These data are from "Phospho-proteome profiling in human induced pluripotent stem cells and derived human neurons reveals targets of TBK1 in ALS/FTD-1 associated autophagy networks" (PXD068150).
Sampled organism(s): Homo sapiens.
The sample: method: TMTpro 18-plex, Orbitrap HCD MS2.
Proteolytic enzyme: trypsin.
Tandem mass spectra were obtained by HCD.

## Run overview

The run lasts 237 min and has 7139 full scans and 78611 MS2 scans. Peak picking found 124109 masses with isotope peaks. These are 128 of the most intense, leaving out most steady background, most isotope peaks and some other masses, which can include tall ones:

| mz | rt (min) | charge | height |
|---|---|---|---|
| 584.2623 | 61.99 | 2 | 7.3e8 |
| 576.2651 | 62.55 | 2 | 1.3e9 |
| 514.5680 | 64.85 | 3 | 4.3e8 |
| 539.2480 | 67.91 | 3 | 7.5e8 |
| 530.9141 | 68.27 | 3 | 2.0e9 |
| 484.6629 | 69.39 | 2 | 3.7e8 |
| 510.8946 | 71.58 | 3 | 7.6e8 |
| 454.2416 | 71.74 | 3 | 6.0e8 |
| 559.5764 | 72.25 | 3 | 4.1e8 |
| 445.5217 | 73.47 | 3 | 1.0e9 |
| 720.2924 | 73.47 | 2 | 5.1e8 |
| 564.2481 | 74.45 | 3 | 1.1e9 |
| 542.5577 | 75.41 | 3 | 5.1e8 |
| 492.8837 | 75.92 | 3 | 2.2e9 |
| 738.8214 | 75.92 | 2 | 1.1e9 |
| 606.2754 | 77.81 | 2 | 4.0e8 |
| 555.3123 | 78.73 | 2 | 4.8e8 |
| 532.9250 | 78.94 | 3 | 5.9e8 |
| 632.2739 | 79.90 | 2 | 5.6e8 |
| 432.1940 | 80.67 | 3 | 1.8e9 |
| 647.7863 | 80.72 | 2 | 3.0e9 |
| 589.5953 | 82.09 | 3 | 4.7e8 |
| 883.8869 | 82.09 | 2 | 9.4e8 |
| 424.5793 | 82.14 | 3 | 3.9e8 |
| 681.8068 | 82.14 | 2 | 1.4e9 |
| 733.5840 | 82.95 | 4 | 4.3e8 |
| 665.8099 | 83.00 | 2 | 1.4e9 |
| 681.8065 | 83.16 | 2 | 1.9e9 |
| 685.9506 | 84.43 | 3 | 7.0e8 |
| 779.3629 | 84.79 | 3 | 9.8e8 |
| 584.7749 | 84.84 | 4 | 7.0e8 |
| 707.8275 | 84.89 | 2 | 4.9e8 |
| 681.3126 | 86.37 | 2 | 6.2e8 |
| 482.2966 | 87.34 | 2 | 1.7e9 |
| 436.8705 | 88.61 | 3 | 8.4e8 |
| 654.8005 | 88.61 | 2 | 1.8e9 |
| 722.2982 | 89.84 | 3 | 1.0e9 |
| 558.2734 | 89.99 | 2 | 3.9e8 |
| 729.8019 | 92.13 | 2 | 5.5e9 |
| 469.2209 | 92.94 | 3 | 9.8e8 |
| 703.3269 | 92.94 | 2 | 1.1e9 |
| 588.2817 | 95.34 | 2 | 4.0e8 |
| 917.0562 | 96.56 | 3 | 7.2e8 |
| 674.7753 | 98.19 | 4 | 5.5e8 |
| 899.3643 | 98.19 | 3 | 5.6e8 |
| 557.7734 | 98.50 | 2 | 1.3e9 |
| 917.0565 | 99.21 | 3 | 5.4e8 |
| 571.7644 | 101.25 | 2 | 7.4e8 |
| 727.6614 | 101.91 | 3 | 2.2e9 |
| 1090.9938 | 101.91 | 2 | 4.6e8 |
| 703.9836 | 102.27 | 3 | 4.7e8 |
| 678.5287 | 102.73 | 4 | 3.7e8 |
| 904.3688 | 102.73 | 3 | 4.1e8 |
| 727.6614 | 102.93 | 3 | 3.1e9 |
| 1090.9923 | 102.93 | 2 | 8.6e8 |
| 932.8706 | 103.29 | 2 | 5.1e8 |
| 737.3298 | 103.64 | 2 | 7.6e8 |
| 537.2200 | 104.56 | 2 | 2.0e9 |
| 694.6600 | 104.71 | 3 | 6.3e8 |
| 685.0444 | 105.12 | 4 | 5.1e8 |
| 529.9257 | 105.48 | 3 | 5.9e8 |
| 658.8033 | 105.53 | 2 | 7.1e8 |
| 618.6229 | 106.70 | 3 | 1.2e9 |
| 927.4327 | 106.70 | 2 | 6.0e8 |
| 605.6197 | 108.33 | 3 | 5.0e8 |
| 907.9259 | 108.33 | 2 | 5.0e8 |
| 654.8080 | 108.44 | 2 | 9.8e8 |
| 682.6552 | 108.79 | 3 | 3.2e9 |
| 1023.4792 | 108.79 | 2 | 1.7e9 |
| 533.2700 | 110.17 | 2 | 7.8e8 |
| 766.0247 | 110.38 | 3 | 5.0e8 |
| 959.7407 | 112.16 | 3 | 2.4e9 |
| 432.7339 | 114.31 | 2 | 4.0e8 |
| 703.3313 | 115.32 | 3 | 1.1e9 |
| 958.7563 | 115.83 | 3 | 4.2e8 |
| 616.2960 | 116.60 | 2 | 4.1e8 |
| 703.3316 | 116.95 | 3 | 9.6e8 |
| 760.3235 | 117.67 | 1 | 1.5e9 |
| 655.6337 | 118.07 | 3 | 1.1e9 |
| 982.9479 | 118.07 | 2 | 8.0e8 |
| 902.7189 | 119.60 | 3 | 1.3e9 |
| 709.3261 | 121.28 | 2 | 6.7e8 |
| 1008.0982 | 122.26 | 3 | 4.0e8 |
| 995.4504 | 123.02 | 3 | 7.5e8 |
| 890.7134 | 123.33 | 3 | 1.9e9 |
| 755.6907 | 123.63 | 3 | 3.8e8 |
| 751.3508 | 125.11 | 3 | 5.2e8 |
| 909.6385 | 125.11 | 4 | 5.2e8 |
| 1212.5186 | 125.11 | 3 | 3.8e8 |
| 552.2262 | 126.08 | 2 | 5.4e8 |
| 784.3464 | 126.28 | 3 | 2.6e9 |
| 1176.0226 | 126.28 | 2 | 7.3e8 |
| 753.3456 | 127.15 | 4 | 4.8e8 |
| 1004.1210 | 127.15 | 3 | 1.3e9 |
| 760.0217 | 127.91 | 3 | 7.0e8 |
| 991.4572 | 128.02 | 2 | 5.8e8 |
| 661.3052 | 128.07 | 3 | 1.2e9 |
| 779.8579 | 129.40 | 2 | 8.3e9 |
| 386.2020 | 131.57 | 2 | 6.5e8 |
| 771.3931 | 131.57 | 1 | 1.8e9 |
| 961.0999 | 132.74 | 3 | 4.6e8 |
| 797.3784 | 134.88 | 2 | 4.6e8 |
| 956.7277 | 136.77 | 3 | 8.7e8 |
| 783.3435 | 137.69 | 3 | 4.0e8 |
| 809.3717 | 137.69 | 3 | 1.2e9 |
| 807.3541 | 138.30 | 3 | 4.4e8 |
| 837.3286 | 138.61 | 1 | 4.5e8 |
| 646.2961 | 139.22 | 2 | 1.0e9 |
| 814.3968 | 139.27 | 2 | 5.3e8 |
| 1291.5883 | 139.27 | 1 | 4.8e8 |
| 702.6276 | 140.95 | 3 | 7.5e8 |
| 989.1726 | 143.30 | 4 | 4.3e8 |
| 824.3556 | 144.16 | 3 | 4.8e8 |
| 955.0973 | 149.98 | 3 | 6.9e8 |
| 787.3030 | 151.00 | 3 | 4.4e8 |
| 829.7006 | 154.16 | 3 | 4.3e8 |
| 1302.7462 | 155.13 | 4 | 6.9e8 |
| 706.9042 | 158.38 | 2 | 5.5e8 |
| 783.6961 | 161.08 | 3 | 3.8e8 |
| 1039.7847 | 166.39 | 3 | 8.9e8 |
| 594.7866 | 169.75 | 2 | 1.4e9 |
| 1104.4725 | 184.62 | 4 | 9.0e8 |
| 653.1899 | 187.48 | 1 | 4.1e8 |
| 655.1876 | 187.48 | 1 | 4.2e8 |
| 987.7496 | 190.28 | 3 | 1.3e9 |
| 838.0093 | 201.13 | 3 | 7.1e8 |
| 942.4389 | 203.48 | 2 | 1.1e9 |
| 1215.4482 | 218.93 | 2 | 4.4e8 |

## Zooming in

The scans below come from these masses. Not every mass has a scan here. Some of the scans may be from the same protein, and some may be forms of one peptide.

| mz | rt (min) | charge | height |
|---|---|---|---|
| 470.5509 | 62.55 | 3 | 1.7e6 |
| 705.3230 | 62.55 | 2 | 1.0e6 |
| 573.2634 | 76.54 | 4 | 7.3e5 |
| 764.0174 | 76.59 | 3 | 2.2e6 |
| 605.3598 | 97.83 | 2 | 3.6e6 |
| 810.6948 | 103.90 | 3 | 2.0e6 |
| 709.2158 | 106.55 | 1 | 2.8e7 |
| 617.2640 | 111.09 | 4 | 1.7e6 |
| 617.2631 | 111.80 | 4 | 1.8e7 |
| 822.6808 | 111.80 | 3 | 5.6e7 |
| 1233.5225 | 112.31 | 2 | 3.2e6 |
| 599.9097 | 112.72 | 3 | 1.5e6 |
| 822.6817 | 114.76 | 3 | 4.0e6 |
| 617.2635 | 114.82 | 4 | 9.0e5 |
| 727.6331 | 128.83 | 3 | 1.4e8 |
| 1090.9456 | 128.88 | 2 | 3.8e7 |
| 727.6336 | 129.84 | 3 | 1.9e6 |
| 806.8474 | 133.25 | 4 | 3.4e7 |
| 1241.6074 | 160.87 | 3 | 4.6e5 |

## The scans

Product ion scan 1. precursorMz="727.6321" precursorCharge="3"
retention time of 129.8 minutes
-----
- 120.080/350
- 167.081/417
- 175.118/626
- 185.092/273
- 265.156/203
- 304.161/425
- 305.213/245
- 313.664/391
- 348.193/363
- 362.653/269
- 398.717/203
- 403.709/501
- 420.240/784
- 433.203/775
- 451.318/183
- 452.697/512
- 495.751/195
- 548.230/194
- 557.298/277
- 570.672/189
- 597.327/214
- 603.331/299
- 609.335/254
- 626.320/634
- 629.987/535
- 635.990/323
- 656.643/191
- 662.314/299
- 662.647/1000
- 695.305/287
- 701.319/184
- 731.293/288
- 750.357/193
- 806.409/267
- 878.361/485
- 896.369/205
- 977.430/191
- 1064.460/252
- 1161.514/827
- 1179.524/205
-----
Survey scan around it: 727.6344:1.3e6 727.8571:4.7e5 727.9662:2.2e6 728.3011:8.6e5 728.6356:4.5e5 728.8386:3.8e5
Fragment ions:
y1: 175.118
y2: 304.161
y3: 433.203
y4: 548.230
b1: 420.240
b2: 557.298
b3++: 362.653
y6-H3PO4: 731.293
y7-H3PO4: 878.361
y8-H3PO4: 977.430
y9-H3PO4: 1064.460
y10-H3PO4: 1161.514
b3-H3PO4: 626.320
b3-H3PO4++: 313.664
b5-H2O++: 452.697
internal PS-H2O: 167.081
internal PS: 185.092
F immonium: 120.080
tag ion: 305.213
Candidate peptides: {"[TMTpro]-DHS[Phospho]PTPSVFNS[Phospho]DEER": "98%"}
Protein: Pre-mRNA 3'-end-processing factor FIP1 (FIP1L1, Q6UN15)

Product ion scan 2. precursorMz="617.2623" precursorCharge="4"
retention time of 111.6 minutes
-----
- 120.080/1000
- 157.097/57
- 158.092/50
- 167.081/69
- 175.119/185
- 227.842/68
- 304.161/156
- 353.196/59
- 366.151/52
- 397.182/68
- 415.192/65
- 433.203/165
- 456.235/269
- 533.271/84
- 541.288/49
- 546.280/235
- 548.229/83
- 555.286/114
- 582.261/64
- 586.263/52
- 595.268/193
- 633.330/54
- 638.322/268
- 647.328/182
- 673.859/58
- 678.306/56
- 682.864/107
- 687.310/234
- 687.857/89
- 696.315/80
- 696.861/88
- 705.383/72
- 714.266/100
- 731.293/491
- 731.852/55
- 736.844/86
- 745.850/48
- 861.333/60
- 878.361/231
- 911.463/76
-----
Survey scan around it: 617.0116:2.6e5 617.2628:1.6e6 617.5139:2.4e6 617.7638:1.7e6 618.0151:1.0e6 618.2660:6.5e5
Relative to scan 1, the neutral mass is about 285.15 Da heavier. Recurring here: scan 1's y1, y2, y3 and y4. Moved by the same mass: scan 1's b1 to 705.383 (b3 here).
Fragment ions:
y1: 175.119
y2: 304.161
y3: 433.203
y4: 548.229
b3: 705.383
b3++: 353.196
b9++: 696.315
b10++: 745.850
y1-NH3: 158.092
y3-H2O: 415.192
y6-H3PO4: 731.293
y6-H3PO4++: 366.151
y7-H3PO4: 878.361
b5-H3PO4: 911.463
b5-H3PO4++: 456.235
b7-H3PO4++: 555.286
b7-H2O++: 595.268
b9-H3PO4++: 647.328
b9-H2O++: 687.310
b10-H3PO4++: 696.861
b10-H2O++: 736.844
F immonium: 120.080
Candidate peptides: {"[TMTpro]-ERDHS[Phospho]PTPSVFNS[Phospho]DEER": "98%"}
Protein: Pre-mRNA 3'-end-processing factor FIP1 (FIP1L1, Q6UN15)

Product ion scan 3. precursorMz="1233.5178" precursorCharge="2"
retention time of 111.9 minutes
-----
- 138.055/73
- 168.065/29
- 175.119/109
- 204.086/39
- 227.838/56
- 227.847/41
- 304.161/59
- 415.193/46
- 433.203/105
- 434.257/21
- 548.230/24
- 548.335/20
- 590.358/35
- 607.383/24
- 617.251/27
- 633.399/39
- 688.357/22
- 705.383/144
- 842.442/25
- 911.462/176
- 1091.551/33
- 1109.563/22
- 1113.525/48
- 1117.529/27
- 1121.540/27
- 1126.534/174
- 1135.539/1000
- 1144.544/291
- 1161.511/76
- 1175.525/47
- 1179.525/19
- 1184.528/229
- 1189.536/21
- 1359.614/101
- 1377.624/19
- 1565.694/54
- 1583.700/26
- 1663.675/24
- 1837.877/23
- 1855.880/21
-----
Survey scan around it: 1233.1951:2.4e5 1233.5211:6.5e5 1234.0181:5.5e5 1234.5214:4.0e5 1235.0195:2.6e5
The same neutral mass as scan 2, at another charge and at about the same time. Recurring here: that scan's b3, y1, y2, y3 and y4.
Fragment ions:
y1: 175.119
y2: 304.161
y3: 433.203
y4: 548.230
b1: 434.257
b2: 590.358
b3: 705.383
b4: 842.442
y3-H2O: 415.193
y5-H3PO4: 617.251
y10-H3PO4: 1161.511
y12-H3PO4: 1359.614
y14-H3PO4: 1663.675
b3-NH3: 688.357
b5-H3PO4: 911.462
b7-H3PO4: 1109.563
b7-H2O: 1189.536
parent-H3PO4++: 1184.528
Candidate peptides: {"[TMTpro]-ERDHS[Phospho]PTPSVFNS[Phospho]DEER": "50%", "[TMTpro]-ERDHS[Phospho]PT[Phospho]PSVFNSDEER": "40%", "[TMTpro]-ERDHS[Phospho]PTPS[Phospho]VFNSDEER": "10%"}
These differ only in where the modification sits.
Protein: Pre-mRNA 3'-end-processing factor FIP1 (FIP1L1, Q6UN15)

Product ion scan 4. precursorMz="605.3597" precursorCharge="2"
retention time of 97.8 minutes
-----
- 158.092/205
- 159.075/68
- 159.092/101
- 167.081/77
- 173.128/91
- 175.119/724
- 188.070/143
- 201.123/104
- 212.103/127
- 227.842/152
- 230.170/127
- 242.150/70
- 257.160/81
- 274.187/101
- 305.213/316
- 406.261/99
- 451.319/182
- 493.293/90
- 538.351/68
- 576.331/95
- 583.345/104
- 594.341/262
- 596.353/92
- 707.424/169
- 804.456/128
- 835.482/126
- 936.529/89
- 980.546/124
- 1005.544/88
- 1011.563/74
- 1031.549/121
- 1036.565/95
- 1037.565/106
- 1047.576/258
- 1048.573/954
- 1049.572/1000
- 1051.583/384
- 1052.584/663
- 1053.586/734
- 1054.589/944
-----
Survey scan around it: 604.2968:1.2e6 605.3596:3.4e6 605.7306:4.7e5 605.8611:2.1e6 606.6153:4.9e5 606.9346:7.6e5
Fragment ions:
y1: 175.119
y2: 274.187
y7: 804.456
b1: 406.261
b2: 493.293
b3: 594.341
b4: 707.424
b5: 835.482
b6: 936.529
y1-NH3: 158.092
y2-NH3: 257.160
b3-H2O: 576.331
parent-H2O++: 596.353
tag ion: 305.213
Candidate peptides: {"[TMTpro]-TSTLQTVR": "99%"}
Protein: NOP protein chaperone 1 (NOPCHAP1, Q8N5I9)

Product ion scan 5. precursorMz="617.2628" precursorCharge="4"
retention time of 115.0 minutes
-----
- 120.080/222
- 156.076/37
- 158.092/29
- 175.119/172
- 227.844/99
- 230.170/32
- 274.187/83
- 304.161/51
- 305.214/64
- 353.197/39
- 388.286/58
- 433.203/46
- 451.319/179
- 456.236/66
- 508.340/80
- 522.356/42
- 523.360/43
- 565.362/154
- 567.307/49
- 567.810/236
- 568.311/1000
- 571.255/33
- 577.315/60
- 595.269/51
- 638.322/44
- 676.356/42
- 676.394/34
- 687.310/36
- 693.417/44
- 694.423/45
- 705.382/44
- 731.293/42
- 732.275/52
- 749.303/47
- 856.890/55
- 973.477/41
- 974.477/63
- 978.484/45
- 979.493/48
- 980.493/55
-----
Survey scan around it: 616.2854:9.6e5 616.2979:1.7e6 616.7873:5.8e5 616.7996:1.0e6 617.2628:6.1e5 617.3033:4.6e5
Same precursor as scan 2, but 3 min later. A modification may sit on another residue here, which would move the fragments between the two sites. Recurring here: scan 2's b3, b3++, y1, y2 and y3.
Fragment ions:
y1: 175.119
y2: 304.161
y3: 433.203
y6: 749.303
b3: 705.382
b3++: 353.197
y1-NH3: 158.092
y6-H2O: 731.293
y6-NH3: 732.275
b5-H3PO4++: 456.236
b7-H3PO4++: 595.269
b9-H3PO4++: 687.310
F immonium: 120.080
tag ion: 305.214
Candidate peptides: {"[TMTpro]-ERDHS[Phospho]PT[Phospho]PSVFNSDEER": "95%"}
Protein: Pre-mRNA 3'-end-processing factor FIP1 (FIP1L1, Q6UN15)

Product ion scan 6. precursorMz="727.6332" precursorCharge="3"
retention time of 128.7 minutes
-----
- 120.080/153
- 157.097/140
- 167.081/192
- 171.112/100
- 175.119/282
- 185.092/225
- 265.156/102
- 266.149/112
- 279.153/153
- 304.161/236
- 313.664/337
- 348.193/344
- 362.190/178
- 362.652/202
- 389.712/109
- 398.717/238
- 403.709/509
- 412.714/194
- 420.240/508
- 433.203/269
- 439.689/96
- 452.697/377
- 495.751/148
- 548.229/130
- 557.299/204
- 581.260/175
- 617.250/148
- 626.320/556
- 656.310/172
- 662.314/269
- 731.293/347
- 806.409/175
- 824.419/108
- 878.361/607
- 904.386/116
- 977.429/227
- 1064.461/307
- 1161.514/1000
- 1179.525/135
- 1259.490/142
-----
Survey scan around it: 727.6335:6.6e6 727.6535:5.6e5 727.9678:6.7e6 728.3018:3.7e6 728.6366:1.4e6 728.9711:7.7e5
Same precursor as scan 1. The peaks in common include that scan's b1, b2, b3++, y1, y2, y3 and y4.
Fragment ions:
y1: 175.119
y2: 304.161
y3: 433.203
y4: 548.229
y10: 1259.490
b1: 420.240
b2: 557.299
b2++: 279.153
b3++: 362.652
y5-H3PO4: 617.250
y6-H3PO4: 731.293
y7-H3PO4: 878.361
y7-H3PO4++: 439.689
y8-H3PO4: 977.429
y9-H3PO4: 1064.461
y10-H3PO4: 1161.514
y10-H3PO4++: 581.260
b3-H3PO4: 626.320
b3-H3PO4++: 313.664
b4-H3PO4++: 362.190
b5-H3PO4: 824.419
b5-H2O: 904.386
b5-H3PO4++: 412.714
b5-H2O++: 452.697
internal PS-CO: 157.097
internal PS-H2O: 167.081
internal PS: 185.092
F immonium: 120.080
Candidate peptides: {"[TMTpro]-DHS[Phospho]PTPSVFNS[Phospho]DEER": "99%"}
Protein: Pre-mRNA 3'-end-processing factor FIP1 (FIP1L1, Q6UN15)

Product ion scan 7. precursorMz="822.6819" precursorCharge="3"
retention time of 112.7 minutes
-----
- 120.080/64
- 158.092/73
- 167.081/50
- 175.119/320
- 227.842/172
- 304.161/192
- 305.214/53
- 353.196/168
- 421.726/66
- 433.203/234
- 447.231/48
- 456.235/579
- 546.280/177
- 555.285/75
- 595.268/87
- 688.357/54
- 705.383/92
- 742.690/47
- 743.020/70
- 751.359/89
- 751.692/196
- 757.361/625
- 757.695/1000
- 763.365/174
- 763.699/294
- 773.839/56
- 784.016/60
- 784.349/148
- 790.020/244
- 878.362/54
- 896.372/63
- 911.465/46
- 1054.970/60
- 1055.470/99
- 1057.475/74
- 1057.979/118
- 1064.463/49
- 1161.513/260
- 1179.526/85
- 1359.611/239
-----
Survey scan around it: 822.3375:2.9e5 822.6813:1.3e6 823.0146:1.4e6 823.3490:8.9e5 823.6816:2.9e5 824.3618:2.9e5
The same neutral mass as scan 5, in a different charge state, but 2 min earlier. The peaks in common include scan 5's b3, b3++, y1, y2 and y3.
Fragment ions:
y1: 175.119
y2: 304.161
y3: 433.203
y7: 896.372
y10: 1179.526
b3: 705.383
b3++: 353.196
b4++: 421.726
y1-NH3: 158.092
y7-H2O: 878.362
y9-H2O: 1064.463
y10-H2O: 1161.513
y12-H3PO4: 1359.611
b3-NH3: 688.357
b5-H3PO4: 911.465
b5-H3PO4++: 456.235
b7-H3PO4++: 595.268
parent-H3PO4+++: 790.020
F immonium: 120.080
tag ion: 305.214
Candidate peptides: {"[TMTpro]-ERDHS[Phospho]PT[Phospho]PSVFNSDEER": "60%", "[TMTpro]-ERDHS[Phospho]PTPS[Phospho]VFNSDEER": "25%", "[TMTpro]-ERDHS[Phospho]PTPSVFNS[Phospho]DEER": "15%"}
These differ only in where the modification sits.
Protein: Pre-mRNA 3'-end-processing factor FIP1 (FIP1L1, Q6UN15)

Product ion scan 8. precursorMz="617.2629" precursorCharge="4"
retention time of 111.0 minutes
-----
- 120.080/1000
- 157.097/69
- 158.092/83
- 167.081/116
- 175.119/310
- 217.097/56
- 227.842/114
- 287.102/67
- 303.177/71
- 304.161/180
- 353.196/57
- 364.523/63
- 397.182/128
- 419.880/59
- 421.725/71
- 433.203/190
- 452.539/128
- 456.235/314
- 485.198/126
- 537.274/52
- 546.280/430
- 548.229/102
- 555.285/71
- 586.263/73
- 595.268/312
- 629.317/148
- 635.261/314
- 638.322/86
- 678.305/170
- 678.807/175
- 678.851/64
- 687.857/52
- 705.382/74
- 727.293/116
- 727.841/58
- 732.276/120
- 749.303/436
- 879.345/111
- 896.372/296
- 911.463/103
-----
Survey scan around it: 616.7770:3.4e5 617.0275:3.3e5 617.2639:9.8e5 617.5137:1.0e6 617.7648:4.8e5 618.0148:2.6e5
The same precursor as scan 5, but 4 min earlier. The peaks in common include that scan's b3, b3++, y1, y2, y3 and y6.
Fragment ions:
y1: 175.119
y2: 304.161
y3: 433.203
y4: 548.229
y5: 635.261
y6: 749.303
y7: 896.372
b3: 705.382
b3++: 353.196
b4++: 421.725
y1-NH3: 158.092
y6-NH3: 732.276
y7-NH3: 879.345
b5-H3PO4: 911.463
b5-H3PO4++: 456.235
b7-H3PO4++: 595.268
b9-H2O++: 727.293
F immonium: 120.080
Candidate peptides: {"[TMTpro]-ERDHS[Phospho]PT[Phospho]PSVFNSDEER": "65%", "[TMTpro]-ERDHS[Phospho]PTPS[Phospho]VFNSDEER": "35%"}
These differ only in where the modification sits.
Protein: Pre-mRNA 3'-end-processing factor FIP1 (FIP1L1, Q6UN15)

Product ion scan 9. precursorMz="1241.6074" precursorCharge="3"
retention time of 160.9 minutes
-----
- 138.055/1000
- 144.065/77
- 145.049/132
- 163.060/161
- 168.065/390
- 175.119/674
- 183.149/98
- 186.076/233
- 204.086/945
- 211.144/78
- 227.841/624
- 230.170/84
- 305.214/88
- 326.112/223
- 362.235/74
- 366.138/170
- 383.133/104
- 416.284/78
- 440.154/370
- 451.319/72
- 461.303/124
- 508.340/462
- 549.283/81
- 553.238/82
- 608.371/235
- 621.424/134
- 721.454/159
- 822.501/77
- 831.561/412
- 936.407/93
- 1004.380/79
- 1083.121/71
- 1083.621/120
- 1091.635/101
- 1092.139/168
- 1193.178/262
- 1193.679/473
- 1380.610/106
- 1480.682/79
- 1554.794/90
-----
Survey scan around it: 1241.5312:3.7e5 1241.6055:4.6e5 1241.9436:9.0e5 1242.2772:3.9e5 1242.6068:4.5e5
Fragment ions:
y1: 451.319
y2: 508.340
y3: 621.424
y5: 831.561
y5++: 416.284
b1: 362.235
b2: 461.303
b3: 608.371
b4: 721.454
b5: 822.501
HexNAc fragment oxonium: 138.055
HexNAc fragment oxonium: 144.065
HexNAc-2H2O oxonium: 168.065
HexNAc-H2O oxonium: 186.076
HexNAc oxonium: 204.086
HexHexNAc oxonium: 366.138
Y0++: 1091.635
Y1++: 1193.178
internal PL-CO: 183.149
internal PL: 211.144
tag ion: 305.214
Y0++ iso1: 1092.139
Y1++ iso1: 1193.679
Candidate peptides: {"[TMTpro]-GVFITN[Glycan:HexNAc2Hex7]ETGQPLIGK[TMTpro]": "90%"}
Protein: Lysosomal alpha-glucosidase (GAA, P10253)

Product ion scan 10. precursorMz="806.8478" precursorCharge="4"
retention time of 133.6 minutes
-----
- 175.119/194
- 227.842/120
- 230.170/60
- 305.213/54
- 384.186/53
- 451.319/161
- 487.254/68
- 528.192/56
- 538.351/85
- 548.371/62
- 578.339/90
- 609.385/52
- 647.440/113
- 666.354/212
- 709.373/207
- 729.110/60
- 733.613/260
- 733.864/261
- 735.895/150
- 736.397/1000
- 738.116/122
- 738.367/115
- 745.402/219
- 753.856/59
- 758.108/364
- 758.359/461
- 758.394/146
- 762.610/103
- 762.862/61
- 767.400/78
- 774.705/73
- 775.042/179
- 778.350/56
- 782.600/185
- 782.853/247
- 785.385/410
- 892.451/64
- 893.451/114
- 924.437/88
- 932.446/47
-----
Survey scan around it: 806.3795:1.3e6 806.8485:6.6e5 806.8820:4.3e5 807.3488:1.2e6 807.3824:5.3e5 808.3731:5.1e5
Fragment ions:
y1: 451.319
y3: 647.440
y10++: 767.400
y10-H2O++: 758.394
b7-H3PO4++: 487.254
tag ion: 305.213
Candidate peptides: {"[TMTpro]-GEAERGS[Phospho]GGS[Phospho]S[Phospho]GDELREDDEPVK[TMTpro]": "45%", "other": "55%"}
Protein: Hepatoma-derived growth factor-related protein 2 (HDGFL2, Q7Z4V5), if the peptide is right

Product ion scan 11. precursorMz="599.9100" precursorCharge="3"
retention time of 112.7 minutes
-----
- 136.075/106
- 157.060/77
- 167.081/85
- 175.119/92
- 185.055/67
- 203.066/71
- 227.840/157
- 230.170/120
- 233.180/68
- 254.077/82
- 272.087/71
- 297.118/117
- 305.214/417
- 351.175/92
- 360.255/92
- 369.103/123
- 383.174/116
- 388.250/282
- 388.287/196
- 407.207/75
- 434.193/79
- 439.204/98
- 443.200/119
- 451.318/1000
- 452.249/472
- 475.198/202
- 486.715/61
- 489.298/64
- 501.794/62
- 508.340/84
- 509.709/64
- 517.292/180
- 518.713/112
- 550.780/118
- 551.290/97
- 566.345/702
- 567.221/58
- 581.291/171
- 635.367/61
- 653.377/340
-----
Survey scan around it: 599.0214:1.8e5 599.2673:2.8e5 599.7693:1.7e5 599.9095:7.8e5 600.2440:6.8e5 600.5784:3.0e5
Fragment ions:
y1: 451.318
y2: 566.345
y3: 653.377
b1: 452.249
b2: 581.291
y3-H2O: 635.367
b2-CH4SO: 517.292
internal DS-H2O: 185.055
internal DS: 203.066
tag ion: 305.214
Candidate peptides: {"[TMTpro]-M[Oxidation]ES[Phospho]DS[Phospho]DSDK[TMTpro]": "90%", "[TMTpro]-M[Oxidation]ES[Phospho]DSDS[Phospho]DK[TMTpro]": "5%"}
These differ only in where the modification sits.
Protein: Hepatoma-derived growth factor-related protein 2 (HDGFL2, Q7Z4V5)

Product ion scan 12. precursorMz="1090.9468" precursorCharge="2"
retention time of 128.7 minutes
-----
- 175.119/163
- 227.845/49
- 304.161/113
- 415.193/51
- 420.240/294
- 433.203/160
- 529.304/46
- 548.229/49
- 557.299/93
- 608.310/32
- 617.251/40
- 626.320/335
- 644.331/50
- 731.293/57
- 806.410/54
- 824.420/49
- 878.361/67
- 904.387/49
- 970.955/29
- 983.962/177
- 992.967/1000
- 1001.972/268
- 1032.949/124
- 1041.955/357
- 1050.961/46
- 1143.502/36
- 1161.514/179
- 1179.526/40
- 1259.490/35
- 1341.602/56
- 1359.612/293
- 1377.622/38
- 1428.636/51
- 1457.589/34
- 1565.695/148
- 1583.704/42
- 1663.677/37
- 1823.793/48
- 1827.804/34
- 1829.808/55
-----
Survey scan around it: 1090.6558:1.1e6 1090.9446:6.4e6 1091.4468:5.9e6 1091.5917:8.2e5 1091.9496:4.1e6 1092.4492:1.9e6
Same neutral mass as scan 6, at another charge and at about the same time. The peaks in common include scan 6's b1, b2, y1, y2, y3, y4 and y10.
Fragment ions:
y1: 175.119
y2: 304.161
y3: 433.203
y4: 548.229
y10: 1259.490
y12: 1457.589
b1: 420.240
b2: 557.299
y3-H2O: 415.193
y5-H3PO4: 617.251
y6-H3PO4: 731.293
y7-H3PO4: 878.361
y10-H3PO4: 1161.514
y12-H3PO4: 1359.612
y14-H3PO4: 1663.677
b3-H3PO4: 626.320
b5-H3PO4: 824.420
b5-H2O: 904.387
a2: 529.304
parent-H3PO4++: 1041.955
Candidate peptides: {"[TMTpro]-DHS[Phospho]PTPSVFNS[Phospho]DEER": "98%"}
Protein: Pre-mRNA 3'-end-processing factor FIP1 (FIP1L1, Q6UN15)

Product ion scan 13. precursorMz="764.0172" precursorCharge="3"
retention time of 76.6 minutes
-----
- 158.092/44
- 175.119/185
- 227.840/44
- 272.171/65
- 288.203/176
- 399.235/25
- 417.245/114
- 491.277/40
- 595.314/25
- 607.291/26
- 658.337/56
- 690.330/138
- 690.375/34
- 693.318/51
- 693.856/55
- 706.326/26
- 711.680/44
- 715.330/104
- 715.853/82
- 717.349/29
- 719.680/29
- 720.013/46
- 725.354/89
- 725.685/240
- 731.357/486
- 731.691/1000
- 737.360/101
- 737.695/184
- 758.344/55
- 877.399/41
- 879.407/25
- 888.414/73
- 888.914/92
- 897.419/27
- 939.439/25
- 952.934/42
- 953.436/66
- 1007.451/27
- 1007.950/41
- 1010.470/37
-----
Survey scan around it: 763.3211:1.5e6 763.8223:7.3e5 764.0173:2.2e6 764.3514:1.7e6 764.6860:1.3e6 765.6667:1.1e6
Fragment ions:
y1: 175.119
y2: 288.203
y3: 417.245
y9: 877.399
b2: 491.277
b8++: 595.314
y1-NH3: 158.092
y3-H2O: 399.235
b10-H3PO4++: 658.337
b16-H3PO4++: 888.414
b17-H3PO4++: 952.934
parent-H3PO4+++: 731.357
parent-NH3+++: 758.344
parent-H3PO4+++ iso1: 731.691
b16-H3PO4++ iso1: 888.914
b17-H3PO4++ iso1: 953.436
Candidate peptides: {"[TMTpro]-ADRGEAERGS[Phospho]GGSSGDELR": "90%"}
Protein: Hepatoma-derived growth factor-related protein 2 (HDGFL2, Q7Z4V5)

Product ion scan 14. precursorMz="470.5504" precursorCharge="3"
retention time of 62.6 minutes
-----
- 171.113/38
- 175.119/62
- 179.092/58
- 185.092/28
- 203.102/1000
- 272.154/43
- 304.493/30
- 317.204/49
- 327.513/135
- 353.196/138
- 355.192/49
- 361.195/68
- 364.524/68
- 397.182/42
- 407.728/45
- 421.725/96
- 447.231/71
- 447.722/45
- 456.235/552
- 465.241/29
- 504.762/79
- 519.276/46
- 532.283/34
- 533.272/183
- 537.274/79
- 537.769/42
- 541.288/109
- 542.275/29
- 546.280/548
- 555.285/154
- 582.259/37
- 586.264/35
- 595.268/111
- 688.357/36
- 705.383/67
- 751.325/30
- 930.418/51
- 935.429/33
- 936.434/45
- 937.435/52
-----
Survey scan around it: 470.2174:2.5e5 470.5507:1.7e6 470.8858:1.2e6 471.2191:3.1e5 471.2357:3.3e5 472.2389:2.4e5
Fragment ions:
y2: 203.102
b3: 705.383
b3++: 353.196
b4++: 421.725
y2-H2O: 185.092
b3-NH3: 688.357
b5-H3PO4++: 456.235
b6-H3PO4++: 504.762
b7-H3PO4++: 555.285
b7-H2O++: 595.268
Candidate peptides: {"[TMTpro]-ERDHS[Phospho]PTPS": "95%"}
Protein: Pre-mRNA 3'-end-processing factor FIP1 (FIP1L1, Q6UN15)

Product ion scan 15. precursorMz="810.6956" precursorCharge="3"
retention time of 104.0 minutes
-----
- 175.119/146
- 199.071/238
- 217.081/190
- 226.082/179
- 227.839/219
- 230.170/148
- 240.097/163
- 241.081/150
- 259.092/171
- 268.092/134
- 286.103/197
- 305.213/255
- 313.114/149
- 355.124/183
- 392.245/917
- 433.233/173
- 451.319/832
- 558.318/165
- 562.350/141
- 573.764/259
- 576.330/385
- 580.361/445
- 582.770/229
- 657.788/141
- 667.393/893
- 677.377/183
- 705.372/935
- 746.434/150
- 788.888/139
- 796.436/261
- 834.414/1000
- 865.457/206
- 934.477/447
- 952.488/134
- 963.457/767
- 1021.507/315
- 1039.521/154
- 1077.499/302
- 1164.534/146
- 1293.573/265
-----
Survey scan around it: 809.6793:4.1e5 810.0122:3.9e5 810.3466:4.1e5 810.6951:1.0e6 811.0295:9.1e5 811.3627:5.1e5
Fragment ions:
y1: 451.319
y2: 580.361
y3: 667.393
y4: 796.436
b1: 392.245
b3: 576.330
b4: 705.372
b5: 834.414
b6: 963.457
b7: 1077.499
b8: 1164.534
b9: 1293.573
y2-H2O: 562.350
y5-H3PO4: 865.457
y5-H3PO4++: 433.233
y6-H3PO4: 952.488
y7-H3PO4: 1039.521
b3-H2O: 558.318
a4: 677.377
internal SE-H2O: 199.071
internal SE: 217.081
internal EE-H2O: 241.081
internal EE: 259.092
tag ion: 305.213
Candidate peptides: {"[TMTpro]-SPSEEENSESSS[Phospho]ESEK[TMTpro]": "90%", "[TMTpro]-SPSEEENSESS[Phospho]SESEK[TMTpro]": "5%"}
These differ only in where the modification sits.
Protein: Hepatoma-derived growth factor-related protein 2 (HDGFL2, Q7Z4V5)

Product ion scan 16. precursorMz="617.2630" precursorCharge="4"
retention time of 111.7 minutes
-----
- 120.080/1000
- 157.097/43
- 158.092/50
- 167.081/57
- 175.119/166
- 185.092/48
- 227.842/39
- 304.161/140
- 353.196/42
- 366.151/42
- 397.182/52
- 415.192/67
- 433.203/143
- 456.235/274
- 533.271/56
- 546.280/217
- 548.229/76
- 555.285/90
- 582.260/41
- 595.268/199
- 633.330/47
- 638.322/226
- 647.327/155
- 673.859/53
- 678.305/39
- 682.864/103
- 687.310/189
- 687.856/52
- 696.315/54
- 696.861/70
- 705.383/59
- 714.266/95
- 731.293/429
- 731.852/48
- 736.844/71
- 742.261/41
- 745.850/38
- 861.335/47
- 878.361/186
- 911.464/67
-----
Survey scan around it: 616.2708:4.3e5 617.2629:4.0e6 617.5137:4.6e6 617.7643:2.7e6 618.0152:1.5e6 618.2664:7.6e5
Same precursor as scan 5, but 3 min earlier. A modification may sit on another residue here, which would move the fragments between the two sites. Shared peaks include scan 5's b3, b3++, y1, y2 and y3.
Fragment ions:
y1: 175.119
y2: 304.161
y3: 433.203
y4: 548.229
b3: 705.383
b3++: 353.196
b9++: 696.315
b10++: 745.850
y1-NH3: 158.092
y3-H2O: 415.192
y6-H3PO4: 731.293
y6-H3PO4++: 366.151
y7-H3PO4: 878.361
b5-H3PO4: 911.464
b5-H3PO4++: 456.235
b7-H3PO4++: 555.285
b7-H2O++: 595.268
b9-H3PO4++: 647.327
b9-H2O++: 687.310
b10-H3PO4++: 696.861
b10-H2O++: 736.844
internal PS-CO: 157.097
internal PS-H2O: 167.081
internal PS: 185.092
F immonium: 120.080
Candidate peptides: {"[TMTpro]-ERDHS[Phospho]PTPSVFNS[Phospho]DEER": "98%"}
Protein: Pre-mRNA 3'-end-processing factor FIP1 (FIP1L1, Q6UN15)

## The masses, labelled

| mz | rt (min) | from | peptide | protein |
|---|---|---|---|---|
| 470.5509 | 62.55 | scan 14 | [TMTpro]-ERDHS[Phospho]PTPS | FIP1L1 |
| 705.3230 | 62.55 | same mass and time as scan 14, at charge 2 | [TMTpro]-ERDHS[Phospho]PTPS | FIP1L1 |
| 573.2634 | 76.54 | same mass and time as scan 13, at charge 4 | [TMTpro]-ADRGEAERGS[Phospho]GGSSGDELR | HDGFL2 |
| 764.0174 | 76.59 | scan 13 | [TMTpro]-ADRGEAERGS[Phospho]GGSSGDELR | HDGFL2 |
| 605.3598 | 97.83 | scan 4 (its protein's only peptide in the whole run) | [TMTpro]-TSTLQTVR | NOPCHAP1 (rests on one peptide) |
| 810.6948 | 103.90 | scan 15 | [TMTpro]-SPSEEENSESSS[Phospho]ESEK[TMTpro] (site uncertain) | HDGFL2 |
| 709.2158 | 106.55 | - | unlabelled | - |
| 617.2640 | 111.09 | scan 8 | [TMTpro]-ERDHS[Phospho]PT[Phospho]PSVFNSDEER (site uncertain) | FIP1L1 |
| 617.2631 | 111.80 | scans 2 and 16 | [TMTpro]-ERDHS[Phospho]PTPSVFNS[Phospho]DEER | FIP1L1 |
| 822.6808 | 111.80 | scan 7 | [TMTpro]-ERDHS[Phospho]PT[Phospho]PSVFNSDEER (site uncertain) | FIP1L1 |
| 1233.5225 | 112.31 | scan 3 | [TMTpro]-ERDHS[Phospho]PTPSVFNS[Phospho]DEER (site uncertain) | FIP1L1 |
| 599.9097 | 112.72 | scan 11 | [TMTpro]-M[Oxidation]ES[Phospho]DS[Phospho]DSDK[TMTpro] (site uncertain) | HDGFL2 |
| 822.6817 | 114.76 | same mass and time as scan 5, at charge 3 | [TMTpro]-ERDHS[Phospho]PT[Phospho]PSVFNSDEER | FIP1L1 |
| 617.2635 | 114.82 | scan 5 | [TMTpro]-ERDHS[Phospho]PT[Phospho]PSVFNSDEER | FIP1L1 |
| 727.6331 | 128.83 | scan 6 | [TMTpro]-DHS[Phospho]PTPSVFNS[Phospho]DEER | FIP1L1 |
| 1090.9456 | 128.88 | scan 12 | [TMTpro]-DHS[Phospho]PTPSVFNS[Phospho]DEER | FIP1L1 |
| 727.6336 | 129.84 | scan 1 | [TMTpro]-DHS[Phospho]PTPSVFNS[Phospho]DEER | FIP1L1 |
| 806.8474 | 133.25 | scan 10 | [TMTpro]-GEAERGS[Phospho]GGS[Phospho]S[Phospho]GDELREDDEPVK[TMTpro] (only a guess) | HDGFL2, if the peptide is right |
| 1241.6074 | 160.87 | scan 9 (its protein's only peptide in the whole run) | [TMTpro]-GVFITN[Glycan:HexNAc2Hex7]ETGQPLIGK[TMTpro] | GAA (rests on one peptide) |

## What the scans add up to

- Scans 1, 2, 3, 5, 6, 7, 8, 12, 14 and 16: 3 peptides of Pre-mRNA 3'-end-processing factor FIP1 (FIP1L1, Q6UN15). These scans cover residues 488-504 of its 594 residues.
- Scans 11, 13 and 15: 3 peptides of Hepatoma-derived growth factor-related protein 2 (HDGFL2, Q7Z4V5). These scans cover residues 140-148, 183-198 and 357-375 of its 671 residues. Scan 10 may belong here too.